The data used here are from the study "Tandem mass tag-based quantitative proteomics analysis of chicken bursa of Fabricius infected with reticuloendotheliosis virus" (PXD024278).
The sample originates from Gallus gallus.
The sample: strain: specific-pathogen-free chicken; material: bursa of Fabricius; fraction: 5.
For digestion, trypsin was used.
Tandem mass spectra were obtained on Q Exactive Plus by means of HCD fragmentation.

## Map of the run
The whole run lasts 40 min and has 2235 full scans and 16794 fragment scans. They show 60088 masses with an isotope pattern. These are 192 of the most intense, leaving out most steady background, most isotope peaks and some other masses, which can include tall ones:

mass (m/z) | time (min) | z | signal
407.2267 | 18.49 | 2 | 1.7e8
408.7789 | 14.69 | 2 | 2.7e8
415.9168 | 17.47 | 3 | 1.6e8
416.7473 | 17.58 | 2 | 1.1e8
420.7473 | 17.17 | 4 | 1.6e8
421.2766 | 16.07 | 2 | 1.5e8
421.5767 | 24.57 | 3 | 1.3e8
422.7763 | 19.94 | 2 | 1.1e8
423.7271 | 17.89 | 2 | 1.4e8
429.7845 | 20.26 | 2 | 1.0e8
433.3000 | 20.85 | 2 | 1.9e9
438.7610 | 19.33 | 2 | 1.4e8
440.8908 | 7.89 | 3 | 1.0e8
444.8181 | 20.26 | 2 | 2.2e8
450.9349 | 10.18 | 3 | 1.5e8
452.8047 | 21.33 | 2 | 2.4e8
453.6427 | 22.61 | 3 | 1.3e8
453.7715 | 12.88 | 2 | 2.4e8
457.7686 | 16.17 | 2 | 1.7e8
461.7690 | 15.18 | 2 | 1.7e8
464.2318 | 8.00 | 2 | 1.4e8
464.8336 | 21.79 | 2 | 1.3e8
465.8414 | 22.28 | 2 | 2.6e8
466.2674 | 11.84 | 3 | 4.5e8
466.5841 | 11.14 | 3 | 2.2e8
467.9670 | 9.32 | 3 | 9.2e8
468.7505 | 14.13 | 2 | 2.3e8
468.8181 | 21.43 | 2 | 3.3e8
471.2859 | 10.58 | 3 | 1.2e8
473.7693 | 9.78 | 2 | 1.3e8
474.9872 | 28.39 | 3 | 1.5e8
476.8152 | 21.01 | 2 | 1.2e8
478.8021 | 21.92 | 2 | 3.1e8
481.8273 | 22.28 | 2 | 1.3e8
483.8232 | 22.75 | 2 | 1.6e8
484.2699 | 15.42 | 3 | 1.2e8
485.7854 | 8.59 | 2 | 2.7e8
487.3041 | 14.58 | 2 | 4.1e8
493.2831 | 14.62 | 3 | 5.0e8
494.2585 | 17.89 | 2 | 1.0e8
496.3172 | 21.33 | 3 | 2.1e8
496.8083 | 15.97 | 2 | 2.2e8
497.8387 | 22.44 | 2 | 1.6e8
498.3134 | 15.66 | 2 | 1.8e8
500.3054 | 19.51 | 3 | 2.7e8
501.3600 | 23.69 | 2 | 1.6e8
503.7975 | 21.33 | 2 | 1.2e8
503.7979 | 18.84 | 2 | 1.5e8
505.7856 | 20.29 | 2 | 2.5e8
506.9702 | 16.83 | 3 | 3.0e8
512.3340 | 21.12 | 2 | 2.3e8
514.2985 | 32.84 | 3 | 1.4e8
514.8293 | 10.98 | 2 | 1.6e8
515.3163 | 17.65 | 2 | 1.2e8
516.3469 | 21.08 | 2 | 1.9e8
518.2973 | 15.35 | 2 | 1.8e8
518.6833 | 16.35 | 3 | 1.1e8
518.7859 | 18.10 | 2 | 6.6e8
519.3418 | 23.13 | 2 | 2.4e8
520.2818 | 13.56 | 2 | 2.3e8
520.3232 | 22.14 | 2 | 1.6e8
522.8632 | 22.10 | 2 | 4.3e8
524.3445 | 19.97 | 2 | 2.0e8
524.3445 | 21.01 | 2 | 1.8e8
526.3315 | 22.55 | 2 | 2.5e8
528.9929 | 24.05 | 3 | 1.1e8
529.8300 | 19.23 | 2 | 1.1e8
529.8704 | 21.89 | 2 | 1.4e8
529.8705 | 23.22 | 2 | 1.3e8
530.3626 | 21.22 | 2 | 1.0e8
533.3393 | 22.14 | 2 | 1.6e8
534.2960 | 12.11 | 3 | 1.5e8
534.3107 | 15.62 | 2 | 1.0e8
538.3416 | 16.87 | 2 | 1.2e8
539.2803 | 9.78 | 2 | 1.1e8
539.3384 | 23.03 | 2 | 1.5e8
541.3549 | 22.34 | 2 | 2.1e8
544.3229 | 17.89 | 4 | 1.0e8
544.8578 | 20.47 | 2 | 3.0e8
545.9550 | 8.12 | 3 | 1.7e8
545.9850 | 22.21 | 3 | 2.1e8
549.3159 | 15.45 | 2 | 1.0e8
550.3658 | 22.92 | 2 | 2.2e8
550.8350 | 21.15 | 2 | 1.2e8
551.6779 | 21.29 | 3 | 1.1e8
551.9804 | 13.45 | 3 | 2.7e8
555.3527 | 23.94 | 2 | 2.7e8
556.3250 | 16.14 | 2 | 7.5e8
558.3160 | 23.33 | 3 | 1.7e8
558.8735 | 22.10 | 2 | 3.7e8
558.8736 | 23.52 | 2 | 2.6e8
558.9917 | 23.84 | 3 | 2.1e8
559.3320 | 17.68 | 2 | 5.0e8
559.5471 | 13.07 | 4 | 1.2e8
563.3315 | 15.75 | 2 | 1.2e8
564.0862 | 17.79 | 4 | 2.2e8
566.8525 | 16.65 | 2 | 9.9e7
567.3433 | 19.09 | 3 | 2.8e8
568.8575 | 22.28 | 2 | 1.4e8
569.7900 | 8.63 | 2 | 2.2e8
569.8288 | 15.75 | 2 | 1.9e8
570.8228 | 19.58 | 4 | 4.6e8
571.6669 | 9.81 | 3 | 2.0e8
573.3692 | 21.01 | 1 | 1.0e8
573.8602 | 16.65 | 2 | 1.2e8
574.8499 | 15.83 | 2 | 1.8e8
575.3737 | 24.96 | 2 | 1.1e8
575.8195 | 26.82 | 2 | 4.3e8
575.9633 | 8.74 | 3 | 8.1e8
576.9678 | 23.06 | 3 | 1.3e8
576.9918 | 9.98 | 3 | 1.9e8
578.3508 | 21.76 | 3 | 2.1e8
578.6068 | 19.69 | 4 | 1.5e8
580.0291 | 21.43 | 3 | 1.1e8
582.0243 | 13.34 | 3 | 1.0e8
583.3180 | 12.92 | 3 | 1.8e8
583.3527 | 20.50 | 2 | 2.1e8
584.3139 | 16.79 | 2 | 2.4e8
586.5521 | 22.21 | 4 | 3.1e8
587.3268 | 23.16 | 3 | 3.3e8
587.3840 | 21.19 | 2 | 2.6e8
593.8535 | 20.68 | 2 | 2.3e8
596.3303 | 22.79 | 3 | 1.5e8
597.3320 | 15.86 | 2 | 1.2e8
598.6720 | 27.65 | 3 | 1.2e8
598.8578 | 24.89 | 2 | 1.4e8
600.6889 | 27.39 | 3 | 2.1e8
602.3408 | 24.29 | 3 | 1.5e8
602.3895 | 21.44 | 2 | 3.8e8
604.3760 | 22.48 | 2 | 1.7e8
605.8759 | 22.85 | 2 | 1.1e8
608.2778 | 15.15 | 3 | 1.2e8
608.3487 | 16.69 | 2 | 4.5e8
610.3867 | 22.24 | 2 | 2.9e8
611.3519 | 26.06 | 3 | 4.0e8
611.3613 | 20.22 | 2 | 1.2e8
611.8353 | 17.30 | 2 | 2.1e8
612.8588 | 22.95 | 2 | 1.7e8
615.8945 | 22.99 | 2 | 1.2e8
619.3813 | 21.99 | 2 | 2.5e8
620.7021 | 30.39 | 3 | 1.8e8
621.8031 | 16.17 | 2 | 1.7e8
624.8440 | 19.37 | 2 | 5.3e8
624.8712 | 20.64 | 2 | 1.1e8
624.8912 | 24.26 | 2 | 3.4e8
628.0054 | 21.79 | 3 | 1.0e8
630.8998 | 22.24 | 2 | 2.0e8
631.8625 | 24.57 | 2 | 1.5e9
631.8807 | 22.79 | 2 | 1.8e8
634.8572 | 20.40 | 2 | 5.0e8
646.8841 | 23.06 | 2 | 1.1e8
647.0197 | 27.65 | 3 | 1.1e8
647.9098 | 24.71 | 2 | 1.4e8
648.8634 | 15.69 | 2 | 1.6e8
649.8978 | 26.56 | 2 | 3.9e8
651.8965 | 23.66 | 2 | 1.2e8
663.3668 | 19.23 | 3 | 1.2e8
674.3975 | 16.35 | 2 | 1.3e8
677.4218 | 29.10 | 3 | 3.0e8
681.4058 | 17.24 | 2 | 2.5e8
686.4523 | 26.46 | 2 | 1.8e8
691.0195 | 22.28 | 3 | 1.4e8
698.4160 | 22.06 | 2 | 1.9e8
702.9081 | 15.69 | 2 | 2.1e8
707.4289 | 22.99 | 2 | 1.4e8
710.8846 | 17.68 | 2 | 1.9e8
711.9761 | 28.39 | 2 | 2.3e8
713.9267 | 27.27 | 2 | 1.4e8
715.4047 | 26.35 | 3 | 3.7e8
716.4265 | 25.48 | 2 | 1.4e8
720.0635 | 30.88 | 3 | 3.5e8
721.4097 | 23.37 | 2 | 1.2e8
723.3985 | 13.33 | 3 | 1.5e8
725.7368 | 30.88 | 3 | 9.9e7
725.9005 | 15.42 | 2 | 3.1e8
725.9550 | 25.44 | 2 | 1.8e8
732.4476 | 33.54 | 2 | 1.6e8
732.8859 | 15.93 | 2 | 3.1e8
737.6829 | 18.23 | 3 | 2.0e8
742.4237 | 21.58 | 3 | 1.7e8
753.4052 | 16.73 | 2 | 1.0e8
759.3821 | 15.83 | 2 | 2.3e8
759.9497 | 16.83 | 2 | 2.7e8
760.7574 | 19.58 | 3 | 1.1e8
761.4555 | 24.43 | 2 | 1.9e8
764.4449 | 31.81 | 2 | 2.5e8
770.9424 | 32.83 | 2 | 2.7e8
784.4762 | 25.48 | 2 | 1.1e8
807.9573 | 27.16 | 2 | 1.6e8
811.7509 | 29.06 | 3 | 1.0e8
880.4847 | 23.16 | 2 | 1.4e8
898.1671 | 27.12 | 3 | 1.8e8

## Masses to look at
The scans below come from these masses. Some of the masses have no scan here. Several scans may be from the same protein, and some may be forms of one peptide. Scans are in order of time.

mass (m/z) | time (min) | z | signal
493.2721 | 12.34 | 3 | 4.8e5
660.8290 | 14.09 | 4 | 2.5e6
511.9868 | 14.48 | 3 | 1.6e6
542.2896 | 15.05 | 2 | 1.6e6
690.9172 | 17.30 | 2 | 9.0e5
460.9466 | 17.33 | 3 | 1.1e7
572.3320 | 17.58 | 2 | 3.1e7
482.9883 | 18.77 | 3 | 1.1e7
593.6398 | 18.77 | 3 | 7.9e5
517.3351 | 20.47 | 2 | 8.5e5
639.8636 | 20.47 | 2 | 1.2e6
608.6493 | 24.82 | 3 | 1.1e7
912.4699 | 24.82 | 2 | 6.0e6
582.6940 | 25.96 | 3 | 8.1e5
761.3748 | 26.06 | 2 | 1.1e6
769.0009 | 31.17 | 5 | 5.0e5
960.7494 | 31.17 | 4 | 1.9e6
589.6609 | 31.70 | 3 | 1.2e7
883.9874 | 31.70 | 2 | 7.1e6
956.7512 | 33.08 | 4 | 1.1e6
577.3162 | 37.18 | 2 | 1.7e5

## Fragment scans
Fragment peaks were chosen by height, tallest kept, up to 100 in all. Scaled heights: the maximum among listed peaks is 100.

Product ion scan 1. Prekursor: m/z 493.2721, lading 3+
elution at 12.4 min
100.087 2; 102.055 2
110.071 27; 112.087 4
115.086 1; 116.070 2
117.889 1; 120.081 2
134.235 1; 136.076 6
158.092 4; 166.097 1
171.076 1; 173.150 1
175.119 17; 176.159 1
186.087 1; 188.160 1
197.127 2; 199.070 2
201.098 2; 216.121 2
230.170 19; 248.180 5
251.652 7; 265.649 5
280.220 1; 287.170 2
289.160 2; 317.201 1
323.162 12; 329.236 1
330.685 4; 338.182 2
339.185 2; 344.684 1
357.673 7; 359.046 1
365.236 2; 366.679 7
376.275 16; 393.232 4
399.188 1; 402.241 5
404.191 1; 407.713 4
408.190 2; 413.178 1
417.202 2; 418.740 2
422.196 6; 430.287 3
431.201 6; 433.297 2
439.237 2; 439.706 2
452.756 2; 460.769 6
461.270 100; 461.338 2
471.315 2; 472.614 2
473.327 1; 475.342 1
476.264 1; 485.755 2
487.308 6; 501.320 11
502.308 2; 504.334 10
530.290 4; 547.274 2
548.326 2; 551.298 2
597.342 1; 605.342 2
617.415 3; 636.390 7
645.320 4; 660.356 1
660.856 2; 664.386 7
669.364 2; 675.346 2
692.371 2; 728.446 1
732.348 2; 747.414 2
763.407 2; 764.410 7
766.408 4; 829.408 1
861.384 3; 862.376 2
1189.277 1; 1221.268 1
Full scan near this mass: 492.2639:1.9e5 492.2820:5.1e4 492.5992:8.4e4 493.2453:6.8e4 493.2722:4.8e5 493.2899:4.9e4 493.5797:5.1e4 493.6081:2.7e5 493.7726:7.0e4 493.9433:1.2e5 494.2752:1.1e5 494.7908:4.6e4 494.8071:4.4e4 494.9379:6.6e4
Fragment ions: immonium E 102.06 | immonium H 110.07 | immonium Y 136.08 | tag ion 230.17 | b2++ 265.65 | b3++ 323.16 | b4-H2O++ 357.67 | a1+ 365.24 | b4++ 366.68 | y1+ 376.28 | b1+ 393.23 | b5-H2O++ 422.20 | b5++ 431.20 | y2-NH3+ 487.31 | y2+ 504.33 | b2+ 530.29 | y3+ 617.42 | b3+ 645.32 | y4-H2O+ 728.45 | b4+ 732.35 | b5+ 861.38
Possible peptides:
* (tmt)-YHDSELQK(tmt) (confident)

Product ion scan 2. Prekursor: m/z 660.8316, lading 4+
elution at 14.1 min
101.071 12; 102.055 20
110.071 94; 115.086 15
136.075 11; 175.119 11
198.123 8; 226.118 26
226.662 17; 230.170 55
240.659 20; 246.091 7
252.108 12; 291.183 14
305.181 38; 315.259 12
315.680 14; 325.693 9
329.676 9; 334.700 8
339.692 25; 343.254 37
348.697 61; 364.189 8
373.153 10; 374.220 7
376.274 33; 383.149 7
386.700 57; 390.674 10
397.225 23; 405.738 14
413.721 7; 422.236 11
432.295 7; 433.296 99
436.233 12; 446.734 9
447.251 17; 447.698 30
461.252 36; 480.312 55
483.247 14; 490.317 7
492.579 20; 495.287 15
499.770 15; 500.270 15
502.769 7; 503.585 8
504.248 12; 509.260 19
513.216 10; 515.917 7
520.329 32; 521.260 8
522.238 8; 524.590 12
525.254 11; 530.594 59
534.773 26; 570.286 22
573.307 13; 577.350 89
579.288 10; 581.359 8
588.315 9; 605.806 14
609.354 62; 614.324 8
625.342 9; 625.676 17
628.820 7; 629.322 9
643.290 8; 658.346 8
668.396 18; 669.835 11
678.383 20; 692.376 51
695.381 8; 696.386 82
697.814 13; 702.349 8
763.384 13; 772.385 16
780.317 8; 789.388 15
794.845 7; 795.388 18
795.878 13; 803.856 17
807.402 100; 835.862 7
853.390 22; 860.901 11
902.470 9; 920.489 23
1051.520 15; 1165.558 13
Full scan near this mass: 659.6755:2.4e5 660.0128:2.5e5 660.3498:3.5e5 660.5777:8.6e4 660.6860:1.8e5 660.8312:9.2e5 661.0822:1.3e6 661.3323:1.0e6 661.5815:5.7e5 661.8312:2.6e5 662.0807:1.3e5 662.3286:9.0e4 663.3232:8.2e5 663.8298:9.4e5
Fragment ions: immonium Q 101.07 | immonium E 102.06 | immonium H 110.07 | internal PQ-CO 198.12 | internal PQ 226.12 | tag ion 230.17 | b2++ 240.66 | internal NM 246.09 | internal HN 252.11 | b3++ 305.18 | a1+ 315.26 | b4-H2O++ 339.69 | b1+ 343.25 | b4++ 348.70 | internal PQM(ox) 373.15 | y1+ 376.27 | internal HNM 383.15 | b5++ 397.23 | y2+ 433.30 | b6++ 461.25 | b2+ 480.31 | b11+++ 492.58 | y3+ 520.33 | b12+++ 530.59 | b7++ 534.77 | b8++ 570.29 | y4+ 577.35 | a3+ 581.36 | b9++ 605.81 | b3+ 609.35 | b10++ 669.84 | y5+ 692.38 | b4+ 696.39 | y6-H2O+ 789.39 | b12++ 795.39 | y6+ 807.40 | b13++ 860.90 | y7-H2O+ 902.47 | y7+ 920.49 | y8+ 1051.52
Possible peptides:
* (tmt)-LHESPQM(ox)AAQHNMIDDGSGK(tmt) (probable)

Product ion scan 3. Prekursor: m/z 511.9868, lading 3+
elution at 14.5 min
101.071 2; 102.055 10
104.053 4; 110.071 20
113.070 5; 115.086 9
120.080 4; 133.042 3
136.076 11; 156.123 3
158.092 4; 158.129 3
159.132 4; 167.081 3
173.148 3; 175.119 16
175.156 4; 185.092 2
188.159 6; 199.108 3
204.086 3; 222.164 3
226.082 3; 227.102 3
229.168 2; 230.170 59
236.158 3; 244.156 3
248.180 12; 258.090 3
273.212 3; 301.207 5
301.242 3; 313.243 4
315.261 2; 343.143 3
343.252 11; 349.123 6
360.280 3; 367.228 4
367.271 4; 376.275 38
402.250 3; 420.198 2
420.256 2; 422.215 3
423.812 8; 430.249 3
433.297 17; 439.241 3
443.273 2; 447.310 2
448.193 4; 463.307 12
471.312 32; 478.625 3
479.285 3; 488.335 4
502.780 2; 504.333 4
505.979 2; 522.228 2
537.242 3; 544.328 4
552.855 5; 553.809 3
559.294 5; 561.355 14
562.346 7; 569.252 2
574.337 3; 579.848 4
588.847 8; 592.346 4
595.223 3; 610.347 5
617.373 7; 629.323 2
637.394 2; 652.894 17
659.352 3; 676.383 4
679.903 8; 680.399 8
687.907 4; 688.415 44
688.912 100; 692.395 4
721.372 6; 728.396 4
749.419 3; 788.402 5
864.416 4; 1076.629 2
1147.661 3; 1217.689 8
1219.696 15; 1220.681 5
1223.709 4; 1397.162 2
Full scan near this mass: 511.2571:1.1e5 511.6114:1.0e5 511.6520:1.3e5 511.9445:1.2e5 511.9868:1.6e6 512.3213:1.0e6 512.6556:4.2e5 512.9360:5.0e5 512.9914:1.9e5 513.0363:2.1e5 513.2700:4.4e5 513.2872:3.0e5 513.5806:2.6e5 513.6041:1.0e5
Fragment ions: immonium E 102.06 | tag ion 230.17 | a1+ 273.21 | b1+ 301.21 | y2++ 367.27 | y1+ 376.28 | a2+ 402.25 | y3++ 423.81 | b2+ 430.25 | y4++ 488.34 | precursor-H2O+++ 505.98 | y5++ 552.86 | b3+ 559.29 | b6++ 579.85 | y6++ 617.37
Possible peptides:
* (tmt)-AEEELK(tmt)K(tmt) (likely)
* (tmt)-AEEEIK(tmt)K(tmt) (unlikely)
The I/L forms fit the peaks equally well.

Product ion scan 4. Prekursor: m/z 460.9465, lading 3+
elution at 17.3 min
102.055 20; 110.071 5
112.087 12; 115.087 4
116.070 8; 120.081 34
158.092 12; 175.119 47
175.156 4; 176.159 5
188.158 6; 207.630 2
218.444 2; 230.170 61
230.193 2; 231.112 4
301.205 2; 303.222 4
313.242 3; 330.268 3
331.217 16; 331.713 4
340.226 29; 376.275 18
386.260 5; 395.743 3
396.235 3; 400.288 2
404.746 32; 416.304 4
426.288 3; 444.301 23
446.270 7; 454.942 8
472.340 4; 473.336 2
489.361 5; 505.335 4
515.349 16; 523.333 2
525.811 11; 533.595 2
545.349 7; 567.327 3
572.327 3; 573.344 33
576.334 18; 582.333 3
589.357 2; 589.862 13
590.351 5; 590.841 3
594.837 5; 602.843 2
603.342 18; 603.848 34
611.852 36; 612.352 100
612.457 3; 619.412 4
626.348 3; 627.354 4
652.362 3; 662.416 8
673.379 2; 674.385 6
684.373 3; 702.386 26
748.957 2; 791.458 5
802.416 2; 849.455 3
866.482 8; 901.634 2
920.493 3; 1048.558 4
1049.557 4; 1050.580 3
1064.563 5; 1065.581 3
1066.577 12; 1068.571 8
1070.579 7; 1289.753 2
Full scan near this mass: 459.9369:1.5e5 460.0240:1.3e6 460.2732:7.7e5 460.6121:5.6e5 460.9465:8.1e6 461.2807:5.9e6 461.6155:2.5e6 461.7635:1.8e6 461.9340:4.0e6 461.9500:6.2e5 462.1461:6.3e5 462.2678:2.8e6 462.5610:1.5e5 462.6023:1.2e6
Fragment ions: immonium E 102.06 | immonium R-NH3 112.09 | immonium F 120.08 | y1-NH3+ 158.09 | y1+ 175.12 | tag ion 230.17 | a1+ 303.22 | b1+ 331.22 | y3-NH3++ 331.71 | y3++ 340.23 | y4-H2O++ 395.74 | y4-NH3++ 396.24 | y4++ 404.75 | a2+ 416.30 | b2-H2O+ 426.29 | b2+ 444.30 | precursor-H2O+++ 454.94 | y2-NH3+ 515.35 | y6++ 525.81 | a3+ 545.35 | b3+ 573.34 | y3-NH3+ 662.42 | b4-H2O+ 684.37 | b4+ 702.39 | y4-NH3+ 791.46 | b5+ 849.46
Possible peptides:
* (tmt)-TLEEFK(tmt)R (confident)

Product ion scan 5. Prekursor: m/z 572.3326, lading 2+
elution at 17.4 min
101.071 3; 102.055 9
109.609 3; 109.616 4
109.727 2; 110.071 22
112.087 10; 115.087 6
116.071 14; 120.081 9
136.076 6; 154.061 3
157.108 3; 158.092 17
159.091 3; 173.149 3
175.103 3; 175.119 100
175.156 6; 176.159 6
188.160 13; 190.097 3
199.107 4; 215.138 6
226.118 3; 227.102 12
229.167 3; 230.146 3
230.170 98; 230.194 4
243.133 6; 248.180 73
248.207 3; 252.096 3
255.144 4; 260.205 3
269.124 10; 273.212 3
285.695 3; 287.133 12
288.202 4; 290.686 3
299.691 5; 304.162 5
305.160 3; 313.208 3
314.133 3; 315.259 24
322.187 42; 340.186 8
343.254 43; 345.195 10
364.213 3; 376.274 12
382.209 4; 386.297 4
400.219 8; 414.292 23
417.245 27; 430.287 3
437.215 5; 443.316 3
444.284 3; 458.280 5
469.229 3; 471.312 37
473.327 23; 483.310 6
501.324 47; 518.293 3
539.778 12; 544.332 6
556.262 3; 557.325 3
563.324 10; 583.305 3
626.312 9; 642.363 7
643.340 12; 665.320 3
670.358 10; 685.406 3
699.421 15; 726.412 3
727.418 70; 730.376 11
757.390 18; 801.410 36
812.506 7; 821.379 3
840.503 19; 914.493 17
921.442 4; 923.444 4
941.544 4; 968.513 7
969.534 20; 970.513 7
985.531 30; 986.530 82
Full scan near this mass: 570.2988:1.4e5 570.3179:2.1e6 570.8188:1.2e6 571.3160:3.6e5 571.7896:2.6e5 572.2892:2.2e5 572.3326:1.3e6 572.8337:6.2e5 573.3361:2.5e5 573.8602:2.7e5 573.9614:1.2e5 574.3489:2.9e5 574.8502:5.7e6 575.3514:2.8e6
Fragment ions: immonium E 102.06 | immonium R-NH3 112.09 | y1-H2O+ 157.11 | y1-NH3+ 158.09 | y1+ 175.12 | internal PE-CO 199.11 | internal EL-CO 215.14 | internal PE 227.10 | tag ion 230.17 | internal EL 243.13 | y2-NH3+ 287.13 | y2+ 304.16 | internal SPE 314.13 | a1+ 315.26 | internal PEL 340.19 | b1+ 343.25 | a2+ 386.30 | y3-NH3+ 400.22 | b2+ 414.29 | y3+ 417.25 | internal PELE 469.23 | a3+ 473.33 | b3-H2O+ 483.31 | b3+ 501.32 | precursor-H2O++ 563.32 | y5-NH3+ 626.31 | y5+ 643.34 | a5+ 699.42 | b5+ 727.42 | y6+ 730.38 | y7+ 801.41 | a6+ 812.51 | b6+ 840.50
Possible peptides:
* (tmt)-LASPELER (confident)

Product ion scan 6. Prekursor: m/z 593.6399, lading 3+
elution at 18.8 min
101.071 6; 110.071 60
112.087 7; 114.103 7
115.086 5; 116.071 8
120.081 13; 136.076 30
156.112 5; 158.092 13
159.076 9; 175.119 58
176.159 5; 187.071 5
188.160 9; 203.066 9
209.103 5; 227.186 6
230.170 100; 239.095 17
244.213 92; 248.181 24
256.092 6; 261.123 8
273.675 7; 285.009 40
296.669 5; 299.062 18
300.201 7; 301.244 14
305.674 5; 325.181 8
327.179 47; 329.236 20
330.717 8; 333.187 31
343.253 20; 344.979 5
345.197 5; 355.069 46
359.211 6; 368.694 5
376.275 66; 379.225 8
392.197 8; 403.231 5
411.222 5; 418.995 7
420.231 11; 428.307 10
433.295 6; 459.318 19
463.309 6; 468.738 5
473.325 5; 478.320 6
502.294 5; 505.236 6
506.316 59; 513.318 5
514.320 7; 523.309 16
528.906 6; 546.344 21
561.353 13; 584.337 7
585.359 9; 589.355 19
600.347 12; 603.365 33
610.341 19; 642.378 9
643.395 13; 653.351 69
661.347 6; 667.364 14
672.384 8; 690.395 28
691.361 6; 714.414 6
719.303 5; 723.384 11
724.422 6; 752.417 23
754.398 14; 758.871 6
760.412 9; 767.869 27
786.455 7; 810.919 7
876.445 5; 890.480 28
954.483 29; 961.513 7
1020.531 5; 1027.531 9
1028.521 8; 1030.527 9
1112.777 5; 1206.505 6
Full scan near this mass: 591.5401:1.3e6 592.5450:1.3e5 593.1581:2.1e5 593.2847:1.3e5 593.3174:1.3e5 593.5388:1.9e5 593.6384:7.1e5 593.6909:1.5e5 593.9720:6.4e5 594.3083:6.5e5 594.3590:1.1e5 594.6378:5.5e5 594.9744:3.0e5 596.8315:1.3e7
Fragment ions: immonium Y 136.08 | tag ion 230.17 | y3-CH4SO++ 273.68 | y3-H2O++ 296.67 | y3++ 305.67 | y4-H2O++ 325.18 | b1+ 343.25 | y5-H2O++ 368.69 | y1+ 376.28 | a2+ 478.32 | b2+ 506.32 | y2+ 523.31 | y3-CH4SO+ 546.34 | b3-CH4SO+ 589.36 | y4-CH4SO+ 603.37 | y3+ 610.34 | b3+ 653.35 | y4+ 667.36 | y5-CH4SO+ 690.40 | a4+ 724.42 | b4+ 752.42 | y5+ 754.40 | b6-CH4SO+ 890.48 | b6+ 954.48 | b7-CH4SO+ 961.51
Possible peptides:
* (tmt)-LYM(ox)VSDASGSM(ox)K(tmt) (confident)

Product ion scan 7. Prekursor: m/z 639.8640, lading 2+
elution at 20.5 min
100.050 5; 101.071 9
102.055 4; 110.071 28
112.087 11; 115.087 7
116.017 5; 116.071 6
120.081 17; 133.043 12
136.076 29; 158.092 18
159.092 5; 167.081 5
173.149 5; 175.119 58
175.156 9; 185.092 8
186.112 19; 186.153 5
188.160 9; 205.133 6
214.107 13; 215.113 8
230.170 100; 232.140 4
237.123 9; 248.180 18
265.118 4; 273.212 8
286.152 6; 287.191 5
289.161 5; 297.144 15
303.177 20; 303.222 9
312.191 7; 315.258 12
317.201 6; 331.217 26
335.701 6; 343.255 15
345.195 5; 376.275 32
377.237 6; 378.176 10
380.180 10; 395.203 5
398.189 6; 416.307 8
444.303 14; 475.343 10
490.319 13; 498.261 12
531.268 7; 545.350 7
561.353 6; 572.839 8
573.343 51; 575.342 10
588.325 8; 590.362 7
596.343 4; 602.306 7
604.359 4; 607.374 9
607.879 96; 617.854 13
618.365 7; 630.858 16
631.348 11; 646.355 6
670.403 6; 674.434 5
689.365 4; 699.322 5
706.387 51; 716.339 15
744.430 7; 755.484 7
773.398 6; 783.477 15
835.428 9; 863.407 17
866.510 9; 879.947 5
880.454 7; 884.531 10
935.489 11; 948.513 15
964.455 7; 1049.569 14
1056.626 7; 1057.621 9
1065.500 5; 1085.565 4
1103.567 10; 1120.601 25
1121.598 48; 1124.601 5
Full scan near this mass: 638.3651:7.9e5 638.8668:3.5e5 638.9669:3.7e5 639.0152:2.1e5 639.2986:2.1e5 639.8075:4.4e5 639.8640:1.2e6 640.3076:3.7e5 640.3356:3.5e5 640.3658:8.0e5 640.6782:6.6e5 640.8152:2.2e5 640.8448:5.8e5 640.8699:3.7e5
Fragment ions: immonium E 102.06 | immonium R-NH3 112.09 | immonium Y 136.08 | y1-NH3+ 158.09 | y1+ 175.12 | y2-NH3+ 215.11 | tag ion 230.17 | y2+ 232.14 | a1+ 303.22 | internal PLT 312.19 | b1+ 331.22 | y3-NH3+ 378.18 | y3+ 395.20 | a2+ 416.31 | b2+ 444.30 | a3+ 545.35 | b3+ 573.34 | precursor-H2O++ 630.86 | precursor-NH3++ 631.35 | b4+ 670.40 | y6-NH3+ 689.37 | y6+ 706.39 | a5+ 755.48 | b5+ 783.48 | y7+ 835.43 | b6-H2O+ 866.51 | b6+ 884.53 | y8+ 948.51
Possible peptides:
* (tmt)-TIEPLTYGR (confident)

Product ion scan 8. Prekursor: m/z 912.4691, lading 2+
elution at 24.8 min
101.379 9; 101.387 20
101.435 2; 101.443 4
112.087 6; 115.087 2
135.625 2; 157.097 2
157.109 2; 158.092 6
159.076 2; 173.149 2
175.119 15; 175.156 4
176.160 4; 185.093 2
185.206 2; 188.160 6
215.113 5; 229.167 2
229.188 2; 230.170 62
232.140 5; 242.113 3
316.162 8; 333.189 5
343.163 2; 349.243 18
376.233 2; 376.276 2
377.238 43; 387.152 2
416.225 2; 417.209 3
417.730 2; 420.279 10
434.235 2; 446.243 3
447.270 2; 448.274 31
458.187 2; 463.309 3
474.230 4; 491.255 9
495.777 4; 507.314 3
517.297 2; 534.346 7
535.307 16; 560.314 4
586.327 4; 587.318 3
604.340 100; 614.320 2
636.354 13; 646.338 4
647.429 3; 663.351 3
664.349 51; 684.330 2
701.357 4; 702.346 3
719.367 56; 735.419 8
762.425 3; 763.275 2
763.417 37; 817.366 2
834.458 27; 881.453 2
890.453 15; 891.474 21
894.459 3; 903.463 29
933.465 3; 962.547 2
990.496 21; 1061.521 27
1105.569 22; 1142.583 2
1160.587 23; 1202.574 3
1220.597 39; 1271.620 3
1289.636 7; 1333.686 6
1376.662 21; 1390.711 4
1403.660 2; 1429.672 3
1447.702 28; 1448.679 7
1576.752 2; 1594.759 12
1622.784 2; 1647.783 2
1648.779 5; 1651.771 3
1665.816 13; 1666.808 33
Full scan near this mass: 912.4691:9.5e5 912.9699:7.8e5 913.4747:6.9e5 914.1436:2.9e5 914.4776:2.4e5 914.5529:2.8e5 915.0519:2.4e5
Fragment ions: immonium R-NH3 112.09 | internal GV 157.10 | y1-H2O+ 157.11 | y1-NH3+ 158.09 | internal AS 159.08 | y1+ 175.12 | y2-NH3+ 215.11 | tag ion 230.17 | y2+ 232.14 | y3-NH3+ 316.16 | y3+ 333.19 | internal AGVD 343.16 | a1+ 349.24 | b1+ 377.24 | internal GVDD 387.15 | y4-H2O+ 416.23 | y4-NH3+ 417.21 | a2+ 420.28 | y4+ 434.24 | b2+ 448.27 | y5-NH3+ 474.23 | y5+ 491.26 | a3+ 507.31 | b3-H2O+ 517.30 | b3+ 535.31 | y6-H2O+ 586.33 | y6-NH3+ 587.32 | y6+ 604.34 | a4+ 636.35 | b4-H2O+ 646.34 | b4+ 664.35 | y7-H2O+ 701.36 | y7-NH3+ 702.35 | y7+ 719.37 | a5+ 735.42 | b5+ 763.42 | y8-NH3+ 817.37 | b6+ 834.46 | b7+ 891.47 | precursor-H2O++ 903.46 | y9+ 933.47 | y11+ 1061.52 | b9+ 1105.57 | y12-H2O+ 1142.58 | y12+ 1160.59 | b10+ 1220.60 | y13-H2O+ 1271.62 | y13+ 1289.64 | b11+ 1333.69 | y14+ 1376.66 | b12+ 1390.71 | y15+ 1447.70
Possible peptides:
* (tmt)-FASEVAGVDDLGTTGR (confident)

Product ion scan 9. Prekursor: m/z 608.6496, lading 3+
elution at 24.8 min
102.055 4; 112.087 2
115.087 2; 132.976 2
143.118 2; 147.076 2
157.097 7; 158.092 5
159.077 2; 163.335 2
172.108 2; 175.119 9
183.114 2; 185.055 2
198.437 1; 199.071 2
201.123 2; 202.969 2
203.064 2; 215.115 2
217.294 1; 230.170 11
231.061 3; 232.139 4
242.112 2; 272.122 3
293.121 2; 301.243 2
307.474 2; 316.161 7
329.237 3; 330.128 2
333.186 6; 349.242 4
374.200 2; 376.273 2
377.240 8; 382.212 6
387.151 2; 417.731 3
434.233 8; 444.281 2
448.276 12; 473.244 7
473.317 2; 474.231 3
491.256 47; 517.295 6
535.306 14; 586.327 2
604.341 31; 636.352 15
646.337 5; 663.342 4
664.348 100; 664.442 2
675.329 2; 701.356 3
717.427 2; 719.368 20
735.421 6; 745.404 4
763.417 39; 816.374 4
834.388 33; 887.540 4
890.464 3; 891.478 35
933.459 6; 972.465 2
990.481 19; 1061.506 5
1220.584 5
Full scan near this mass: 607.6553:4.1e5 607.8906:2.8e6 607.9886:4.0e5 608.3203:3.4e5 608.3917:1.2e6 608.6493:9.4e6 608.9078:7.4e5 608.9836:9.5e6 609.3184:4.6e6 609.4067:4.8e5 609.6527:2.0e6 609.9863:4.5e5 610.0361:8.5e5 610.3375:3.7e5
Same neutral mass as scan 8, at another charge and at about the same time. Shared peaks include that scan's y2+, y3+, y4+, y5+, y6+, y7+, y9+ and y11+.
Fragment ions: immonium E 102.06 | immonium R-NH3 112.09 | internal GV 157.10 | y1-NH3+ 158.09 | internal AS 159.08 | y1+ 175.12 | internal DD-CO 203.06 | y2-NH3+ 215.12 | tag ion 230.17 | internal DD 231.06 | y2+ 232.14 | internal GVD 272.12 | y3-NH3+ 316.16 | internal VDD 330.13 | y3+ 333.19 | a1+ 349.24 | b1+ 377.24 | internal GVDD 387.15 | y4+ 434.23 | b2+ 448.28 | y5-H2O+ 473.24 | y5-NH3+ 474.23 | y5+ 491.26 | b3-H2O+ 517.30 | b3+ 535.31 | y6-H2O+ 586.33 | y6+ 604.34 | a4+ 636.35 | b4-H2O+ 646.34 | b4+ 664.35 | y7-H2O+ 701.36 | y7+ 719.37 | a5+ 735.42 | b5-H2O+ 745.40 | b5+ 763.42 | y8-H2O+ 816.37 | y8+ 834.39 | b7+ 891.48 | y9+ 933.46 | y10-H2O+ 972.47 | y10+ 990.48 | y11+ 1061.51 | b10+ 1220.58
Possible peptides:
* (tmt)-FASEVAGVDDLGTTGR (confident)

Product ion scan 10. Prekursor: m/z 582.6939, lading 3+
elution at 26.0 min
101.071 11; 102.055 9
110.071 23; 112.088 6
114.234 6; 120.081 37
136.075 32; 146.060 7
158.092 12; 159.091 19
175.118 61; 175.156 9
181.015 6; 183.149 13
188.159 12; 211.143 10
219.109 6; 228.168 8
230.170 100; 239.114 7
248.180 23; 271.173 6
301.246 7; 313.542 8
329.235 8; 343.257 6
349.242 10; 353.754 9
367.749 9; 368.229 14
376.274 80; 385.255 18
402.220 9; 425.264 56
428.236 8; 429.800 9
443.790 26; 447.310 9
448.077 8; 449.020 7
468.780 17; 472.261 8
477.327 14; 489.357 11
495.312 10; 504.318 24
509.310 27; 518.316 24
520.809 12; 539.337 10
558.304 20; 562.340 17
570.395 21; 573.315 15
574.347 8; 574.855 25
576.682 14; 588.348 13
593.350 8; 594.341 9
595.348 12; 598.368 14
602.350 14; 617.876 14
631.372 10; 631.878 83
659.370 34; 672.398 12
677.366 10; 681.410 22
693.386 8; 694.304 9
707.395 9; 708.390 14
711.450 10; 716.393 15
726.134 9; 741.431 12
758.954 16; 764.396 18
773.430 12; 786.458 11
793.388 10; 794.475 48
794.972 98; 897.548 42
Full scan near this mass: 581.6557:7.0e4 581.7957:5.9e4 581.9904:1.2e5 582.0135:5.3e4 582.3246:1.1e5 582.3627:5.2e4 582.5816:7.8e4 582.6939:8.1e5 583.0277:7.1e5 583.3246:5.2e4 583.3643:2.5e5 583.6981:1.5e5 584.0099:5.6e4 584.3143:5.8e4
Fragment ions: immonium R-NH3 112.09 | immonium F 120.08 | y1-NH3+ 158.09 | y1+ 175.12 | tag ion 230.17 | y2-NH3+ 271.17 | a1+ 349.24 | b2++ 367.75 | y3-NH3+ 368.23 | y3+ 385.26 | b3++ 425.26 | b4++ 468.78 | b5-H2O++ 509.31 | b5++ 518.32 | b6++ 574.86 | y5+ 598.37 | b7++ 631.88 | b8++ 681.41 | y6+ 711.45 | y8+ 897.55
Possible peptides:
* (tmt)-FK(tmt)DSVINVPLR (confident)

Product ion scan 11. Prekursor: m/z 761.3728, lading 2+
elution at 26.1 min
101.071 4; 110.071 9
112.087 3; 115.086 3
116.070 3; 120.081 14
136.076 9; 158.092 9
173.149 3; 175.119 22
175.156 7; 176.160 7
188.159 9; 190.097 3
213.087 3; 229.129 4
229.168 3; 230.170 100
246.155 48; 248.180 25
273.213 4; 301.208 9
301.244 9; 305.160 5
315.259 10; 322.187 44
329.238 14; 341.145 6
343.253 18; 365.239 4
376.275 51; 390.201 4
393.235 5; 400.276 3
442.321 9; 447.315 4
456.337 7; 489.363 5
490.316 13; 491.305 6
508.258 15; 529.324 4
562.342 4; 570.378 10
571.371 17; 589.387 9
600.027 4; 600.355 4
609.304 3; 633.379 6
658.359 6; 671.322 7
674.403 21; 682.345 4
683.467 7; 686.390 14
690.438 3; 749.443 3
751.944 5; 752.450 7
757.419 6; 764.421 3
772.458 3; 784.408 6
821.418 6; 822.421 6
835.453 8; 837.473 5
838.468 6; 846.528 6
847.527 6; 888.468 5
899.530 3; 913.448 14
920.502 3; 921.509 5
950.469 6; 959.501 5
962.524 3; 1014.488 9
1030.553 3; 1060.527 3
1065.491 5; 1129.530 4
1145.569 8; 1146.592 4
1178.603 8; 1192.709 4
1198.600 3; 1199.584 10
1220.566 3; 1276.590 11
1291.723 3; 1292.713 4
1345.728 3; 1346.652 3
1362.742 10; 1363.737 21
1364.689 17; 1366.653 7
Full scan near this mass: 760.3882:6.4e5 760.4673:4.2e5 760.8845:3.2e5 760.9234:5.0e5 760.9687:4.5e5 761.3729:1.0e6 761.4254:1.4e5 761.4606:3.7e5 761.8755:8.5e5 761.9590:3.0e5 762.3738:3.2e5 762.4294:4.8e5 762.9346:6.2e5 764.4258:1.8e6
Fragment ions: immonium R-NH3 112.09 | immonium F 120.08 | immonium Y 136.08 | y1-NH3+ 158.09 | y1+ 175.12 | y2-NH3+ 229.13 | tag ion 230.17 | y2+ 246.16 | a1+ 365.24 | internal LEF 390.20 | b1+ 393.24 | b2+ 508.26 | y5+ 609.30 | b3+ 671.32 | b4+ 784.41 | b5+ 913.45 | y8+ 1014.49 | b6+ 1060.53 | b8+ 1276.59
Possible peptides:
* (tmt)-YDYLEFTDAR (confident)
Probable co-eluting peptide: (tmt)-LLDDAMAADK(tmt) (2+, m/z 760.92): y1+ 376.28 | b2+ 456.34 | y2+ 491.31 | y3+ 562.34 | y4+ 633.38 | b4+ 686.39 | y5+ 764.42 | y6+ 835.45 | b6+ 888.47 | b7+ 959.50 | b9+ 1145.57

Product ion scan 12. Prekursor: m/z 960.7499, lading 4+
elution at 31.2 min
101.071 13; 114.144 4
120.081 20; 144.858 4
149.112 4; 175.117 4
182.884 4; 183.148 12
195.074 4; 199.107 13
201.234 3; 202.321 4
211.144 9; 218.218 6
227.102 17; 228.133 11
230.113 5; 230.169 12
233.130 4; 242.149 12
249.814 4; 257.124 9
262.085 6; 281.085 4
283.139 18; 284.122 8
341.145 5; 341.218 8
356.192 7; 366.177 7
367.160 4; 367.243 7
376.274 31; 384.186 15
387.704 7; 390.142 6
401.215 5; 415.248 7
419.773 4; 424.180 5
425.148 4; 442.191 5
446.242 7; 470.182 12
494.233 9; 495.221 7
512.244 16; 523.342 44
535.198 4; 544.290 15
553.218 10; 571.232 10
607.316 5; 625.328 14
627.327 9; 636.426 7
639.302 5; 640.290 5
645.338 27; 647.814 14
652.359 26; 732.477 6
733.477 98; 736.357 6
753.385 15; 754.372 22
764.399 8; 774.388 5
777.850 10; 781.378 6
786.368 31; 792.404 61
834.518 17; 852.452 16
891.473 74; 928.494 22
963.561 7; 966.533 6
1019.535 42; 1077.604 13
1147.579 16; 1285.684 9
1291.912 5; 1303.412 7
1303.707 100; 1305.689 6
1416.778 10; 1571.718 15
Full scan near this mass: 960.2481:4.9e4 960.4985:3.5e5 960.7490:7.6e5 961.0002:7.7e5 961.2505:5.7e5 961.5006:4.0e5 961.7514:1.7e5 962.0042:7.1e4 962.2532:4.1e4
Fragment ions: immonium Q 101.07 | immonium F 120.08 | internal LP-CO 183.15 | internal TP 199.11 | internal LP 211.14 | internal PE 227.10 | internal VQ 228.13 | internal TQ 230.11 | tag ion 230.17 | internal QI 242.15 | internal QQ 257.12 | internal M(ox)N 262.09 | internal PAN 283.14 | internal PEG 284.12 | internal PEGG 341.15 | internal IQV 341.22 | internal VQQ 356.19 | y4++ 367.24 | y1+ 376.27 | internal PANT 384.19 | internal QM(ox)N 390.14 | b2+ 415.25 | internal M(ox)NY 425.15 | internal PEGGE 470.18 | internal PANTQ 512.24 | y2+ 523.34 | b3+ 544.29 | internal PEGGET 571.23 | internal PANTQI 625.33 | b4-H2O+ 627.33 | y3+ 636.43 | b4+ 645.34 | y10++ 652.36 | y4+ 733.48 | b5-H2O+ 774.39 | b5+ 792.40 | y5+ 834.52 | b6+ 891.47 | y6+ 963.56 | b7+ 1019.54 | y8+ 1077.60 | b8+ 1147.58 | y10-H2O+ 1285.68 | y10+ 1303.71 | y11+ 1416.78 | b11+ 1571.72
Possible peptides:
* (tmt)-NAETFVQQM(ox)NYPANTQIQVLPEGGETPIFK(tmt) at M+1 (confident)

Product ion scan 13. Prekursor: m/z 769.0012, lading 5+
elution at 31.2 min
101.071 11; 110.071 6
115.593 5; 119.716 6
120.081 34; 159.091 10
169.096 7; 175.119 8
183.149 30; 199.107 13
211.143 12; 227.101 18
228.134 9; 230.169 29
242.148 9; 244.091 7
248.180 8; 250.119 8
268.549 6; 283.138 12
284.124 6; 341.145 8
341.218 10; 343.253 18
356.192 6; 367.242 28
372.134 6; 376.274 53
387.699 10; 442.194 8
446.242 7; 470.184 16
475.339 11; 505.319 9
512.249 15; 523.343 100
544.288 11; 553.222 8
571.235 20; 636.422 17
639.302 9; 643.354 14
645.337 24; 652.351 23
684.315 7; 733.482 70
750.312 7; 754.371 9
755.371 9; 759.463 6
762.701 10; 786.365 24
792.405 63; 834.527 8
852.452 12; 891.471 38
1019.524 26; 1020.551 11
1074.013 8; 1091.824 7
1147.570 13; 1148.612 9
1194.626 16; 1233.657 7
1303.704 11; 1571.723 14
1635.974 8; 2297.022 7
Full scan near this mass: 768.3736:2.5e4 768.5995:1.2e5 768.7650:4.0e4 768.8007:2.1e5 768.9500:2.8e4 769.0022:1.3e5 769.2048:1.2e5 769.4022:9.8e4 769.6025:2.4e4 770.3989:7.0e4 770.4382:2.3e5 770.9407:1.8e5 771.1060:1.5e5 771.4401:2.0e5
Fragment ions: immonium Q 101.07 | immonium F 120.08 | internal PA 169.10 | internal LP-CO 183.15 | internal TP 199.11 | internal LP 211.14 | internal PE 227.10 | internal VQ 228.13 | tag ion 230.17 | internal QI 242.15 | internal EGG 244.09 | internal PAN 283.14 | internal PEG 284.12 | internal PEGG 341.15 | internal IQV 341.22 | internal VQQ 356.19 | y4++ 367.24 | y1+ 376.27 | internal PEGGE 470.18 | y2+ 523.34 | b3+ 544.29 | internal PEGGET 571.24 | y3+ 636.42 | y10-H2O++ 643.35 | b4+ 645.34 | y10++ 652.35 | y4+ 733.48 | b5+ 792.41 | y5+ 834.53 | b6+ 891.47 | b7+ 1019.52 | b8+ 1147.57 | y10+ 1303.70 | b11+ 1571.72
Possible peptides:
* (tmt)-NAETFVQQM(ox)NYPANTQIQVLPEGGETPIFK(tmt) at M+2 (probable)

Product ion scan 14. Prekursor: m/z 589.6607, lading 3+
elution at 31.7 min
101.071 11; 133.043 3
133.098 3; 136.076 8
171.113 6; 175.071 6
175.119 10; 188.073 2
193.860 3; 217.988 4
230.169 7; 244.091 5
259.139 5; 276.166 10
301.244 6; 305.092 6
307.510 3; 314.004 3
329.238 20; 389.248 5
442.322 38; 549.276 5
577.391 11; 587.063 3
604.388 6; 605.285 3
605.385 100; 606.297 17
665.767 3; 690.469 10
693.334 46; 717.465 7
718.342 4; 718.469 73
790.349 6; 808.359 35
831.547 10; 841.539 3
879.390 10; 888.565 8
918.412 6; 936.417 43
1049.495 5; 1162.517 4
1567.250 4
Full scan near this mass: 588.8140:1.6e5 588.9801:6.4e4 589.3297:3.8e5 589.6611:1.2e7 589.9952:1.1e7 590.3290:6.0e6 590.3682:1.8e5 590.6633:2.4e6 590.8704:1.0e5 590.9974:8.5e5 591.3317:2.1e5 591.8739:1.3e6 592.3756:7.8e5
Fragment ions: immonium C(cam) 133.04 | immonium Y 136.08 | internal LG 171.11 | y1+ 175.12 | tag ion 230.17 | internal GAD 244.09 | y2-NH3+ 259.14 | y2+ 276.17 | a1+ 301.24 | internal SGC(cam) 305.09 | b1+ 329.24 | y3+ 389.25 | b2+ 442.32 | y4+ 549.28 | a3+ 577.39 | b3+ 605.39 | y5+ 606.30 | a4+ 690.47 | y6+ 693.33 | b4+ 718.47 | y7-H2O+ 790.35 | y7+ 808.36 | b5+ 831.55 | y8+ 879.39 | b6+ 888.57 | y9-H2O+ 918.41 | y9+ 936.42 | y10+ 1049.50
Possible peptides:
* (tmt)-VLYLLGADSGC(cam)ITR (confident)

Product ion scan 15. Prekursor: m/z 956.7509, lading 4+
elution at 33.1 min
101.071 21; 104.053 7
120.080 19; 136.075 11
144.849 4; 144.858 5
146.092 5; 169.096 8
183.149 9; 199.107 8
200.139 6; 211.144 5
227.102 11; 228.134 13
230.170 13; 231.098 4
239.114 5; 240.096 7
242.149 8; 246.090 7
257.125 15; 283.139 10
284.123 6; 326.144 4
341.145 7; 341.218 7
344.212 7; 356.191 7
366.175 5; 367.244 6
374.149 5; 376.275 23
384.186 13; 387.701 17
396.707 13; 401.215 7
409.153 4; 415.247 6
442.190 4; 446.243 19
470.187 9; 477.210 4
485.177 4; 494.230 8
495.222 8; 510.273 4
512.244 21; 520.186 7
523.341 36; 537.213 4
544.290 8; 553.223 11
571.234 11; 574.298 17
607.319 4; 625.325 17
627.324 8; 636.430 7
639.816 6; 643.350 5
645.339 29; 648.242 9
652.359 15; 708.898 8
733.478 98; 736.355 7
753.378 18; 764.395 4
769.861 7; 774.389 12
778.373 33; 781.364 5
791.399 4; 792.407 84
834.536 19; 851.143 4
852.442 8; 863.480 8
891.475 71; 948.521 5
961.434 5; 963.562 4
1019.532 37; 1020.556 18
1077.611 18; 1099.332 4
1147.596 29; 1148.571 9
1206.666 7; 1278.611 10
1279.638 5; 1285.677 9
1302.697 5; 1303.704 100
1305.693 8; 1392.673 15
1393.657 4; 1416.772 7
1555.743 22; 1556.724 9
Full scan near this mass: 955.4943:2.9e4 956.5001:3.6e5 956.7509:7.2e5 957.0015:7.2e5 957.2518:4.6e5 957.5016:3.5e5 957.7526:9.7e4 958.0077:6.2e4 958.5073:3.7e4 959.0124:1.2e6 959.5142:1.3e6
Fragment ions: immonium Q 101.07 | immonium M 104.05 | immonium F 120.08 | immonium Y 136.08 | internal PA 169.10 | internal LP-CO 183.15 | internal TP 199.11 | internal VQ-CO 200.14 | internal LP 211.14 | internal PE 227.10 | internal VQ 228.13 | tag ion 230.17 | internal ET 231.10 | internal QI 242.15 | internal MN 246.09 | internal QQ 257.13 | internal PAN 283.14 | internal PEG 284.12 | internal PEGG 341.15 | internal IQV 341.22 | b1+ 344.21 | internal VQQ 356.19 | y4++ 367.24 | internal QMN 374.15 | y1+ 376.28 | internal PANT 384.19 | internal MNY 409.15 | b2+ 415.25 | internal PEGGE 470.19 | internal PANTQ 512.24 | y2+ 523.34 | internal QMNY 537.21 | b3+ 544.29 | internal PEGGET 571.23 | internal PANTQI 625.33 | b4-H2O+ 627.32 | y3+ 636.43 | y10-H2O++ 643.35 | b4+ 645.34 | y10++ 652.36 | y11++ 708.90 | y4+ 733.48 | b5-H2O+ 774.39 | b5+ 792.41 | y5+ 834.54 | a6+ 863.48 | b6+ 891.48 | y6+ 963.56 | b7+ 1019.53 | y8+ 1077.61 | b8+ 1147.60 | y9+ 1206.67 | y10+ 1303.70 | b10+ 1392.67 | y11+ 1416.77 | b11+ 1555.74
Possible peptides:
* (tmt)-NAETFVQQMNYPANTQIQVLPEGGETPIFK(tmt) at M+1 (confident)

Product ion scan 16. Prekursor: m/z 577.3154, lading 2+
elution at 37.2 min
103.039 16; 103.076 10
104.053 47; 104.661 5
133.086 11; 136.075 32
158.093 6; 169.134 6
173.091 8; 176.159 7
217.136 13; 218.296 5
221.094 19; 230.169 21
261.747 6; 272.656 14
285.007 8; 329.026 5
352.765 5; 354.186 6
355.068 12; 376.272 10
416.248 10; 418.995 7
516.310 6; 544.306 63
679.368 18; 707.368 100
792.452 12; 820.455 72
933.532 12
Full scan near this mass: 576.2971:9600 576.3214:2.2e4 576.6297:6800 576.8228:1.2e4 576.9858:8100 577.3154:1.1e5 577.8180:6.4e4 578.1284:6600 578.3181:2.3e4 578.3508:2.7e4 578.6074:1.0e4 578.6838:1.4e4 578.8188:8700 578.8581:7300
Fragment ions: immonium M 104.05 | immonium Y 136.08 | y2+ 221.09 | tag ion 230.17 | b1+ 416.25 | a2+ 516.31 | b2+ 544.31 | a3+ 679.37 | b3+ 707.37 | a4+ 792.45 | b4+ 820.46 | b5+ 933.53
Possible peptides:
* (tmt)-WQYLLMA (probable)

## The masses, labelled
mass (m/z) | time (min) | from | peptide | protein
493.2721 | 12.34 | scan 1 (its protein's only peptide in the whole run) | (tmt)-YHDSELQK(tmt) | GRAMD1B (rests on one peptide)
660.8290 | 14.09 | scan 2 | (tmt)-LHESPQM(ox)AAQHNMIDDGSGK(tmt) | SCIN
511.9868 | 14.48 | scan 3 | (tmt)-AEEELK(tmt)K(tmt) (I or L uncertain) | Poly [ADP-ribose] polymerase (A0A8V0ZUP5)
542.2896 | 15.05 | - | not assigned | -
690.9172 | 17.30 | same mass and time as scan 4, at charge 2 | (tmt)-TLEEFK(tmt)R | Poly [ADP-ribose] polymerase (A0A8V0ZUP5)
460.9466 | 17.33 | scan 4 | (tmt)-TLEEFK(tmt)R | Poly [ADP-ribose] polymerase (A0A8V0ZUP5)
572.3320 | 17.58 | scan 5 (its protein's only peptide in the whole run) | (tmt)-LASPELER | JUN (rests on one peptide)
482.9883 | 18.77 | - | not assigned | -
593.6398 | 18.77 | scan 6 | (tmt)-LYM(ox)VSDASGSM(ox)K(tmt) | SCIN
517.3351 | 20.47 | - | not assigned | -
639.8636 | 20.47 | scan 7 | (tmt)-TIEPLTYGR | ascc3
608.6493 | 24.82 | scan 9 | (tmt)-FASEVAGVDDLGTTGR | NDUFS1
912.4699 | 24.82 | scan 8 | (tmt)-FASEVAGVDDLGTTGR | NDUFS1
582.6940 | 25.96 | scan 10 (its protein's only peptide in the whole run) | (tmt)-FK(tmt)DSVINVPLR | MTMR4 (rests on one peptide)
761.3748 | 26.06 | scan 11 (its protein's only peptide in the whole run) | (tmt)-YDYLEFTDAR | ZZEF1 (rests on one peptide)
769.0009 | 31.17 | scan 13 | (tmt)-NAETFVQQM(ox)NYPANTQIQVLPEGGETPIFK(tmt) at M+2 | SCIN
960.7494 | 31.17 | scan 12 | (tmt)-NAETFVQQM(ox)NYPANTQIQVLPEGGETPIFK(tmt) at M+1 | SCIN
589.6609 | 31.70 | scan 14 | (tmt)-VLYLLGADSGC(cam)ITR | NDUFS1
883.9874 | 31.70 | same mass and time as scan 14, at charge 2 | (tmt)-VLYLLGADSGC(cam)ITR | NDUFS1
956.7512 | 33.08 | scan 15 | (tmt)-NAETFVQQMNYPANTQIQVLPEGGETPIFK(tmt) at M+1 | SCIN
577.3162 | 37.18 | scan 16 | (tmt)-WQYLLMA | SF3A2

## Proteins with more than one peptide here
- Scans 2, 6, 12, 13 and 15: 3 peptides of Scinderin (SCIN, Q5ZIV9). These scans cover residues 251-262, 312-341 and 378-397 of its 717 residues.
- Scans 3 and 4: 2 peptides of Poly [ADP-ribose] polymerase (A0A8V0ZUP5). These scans cover residues 687-693 and 1031-1037 of its 1891 residues.
- Scans 8, 9 and 14: 2 peptides of NADH-ubiquinone oxidoreductase 75 kDa subunit, mitochondrial (NDUFS1, A0A8V1AA37). These scans cover residues 243-258 and 602-615 of its 785 residues.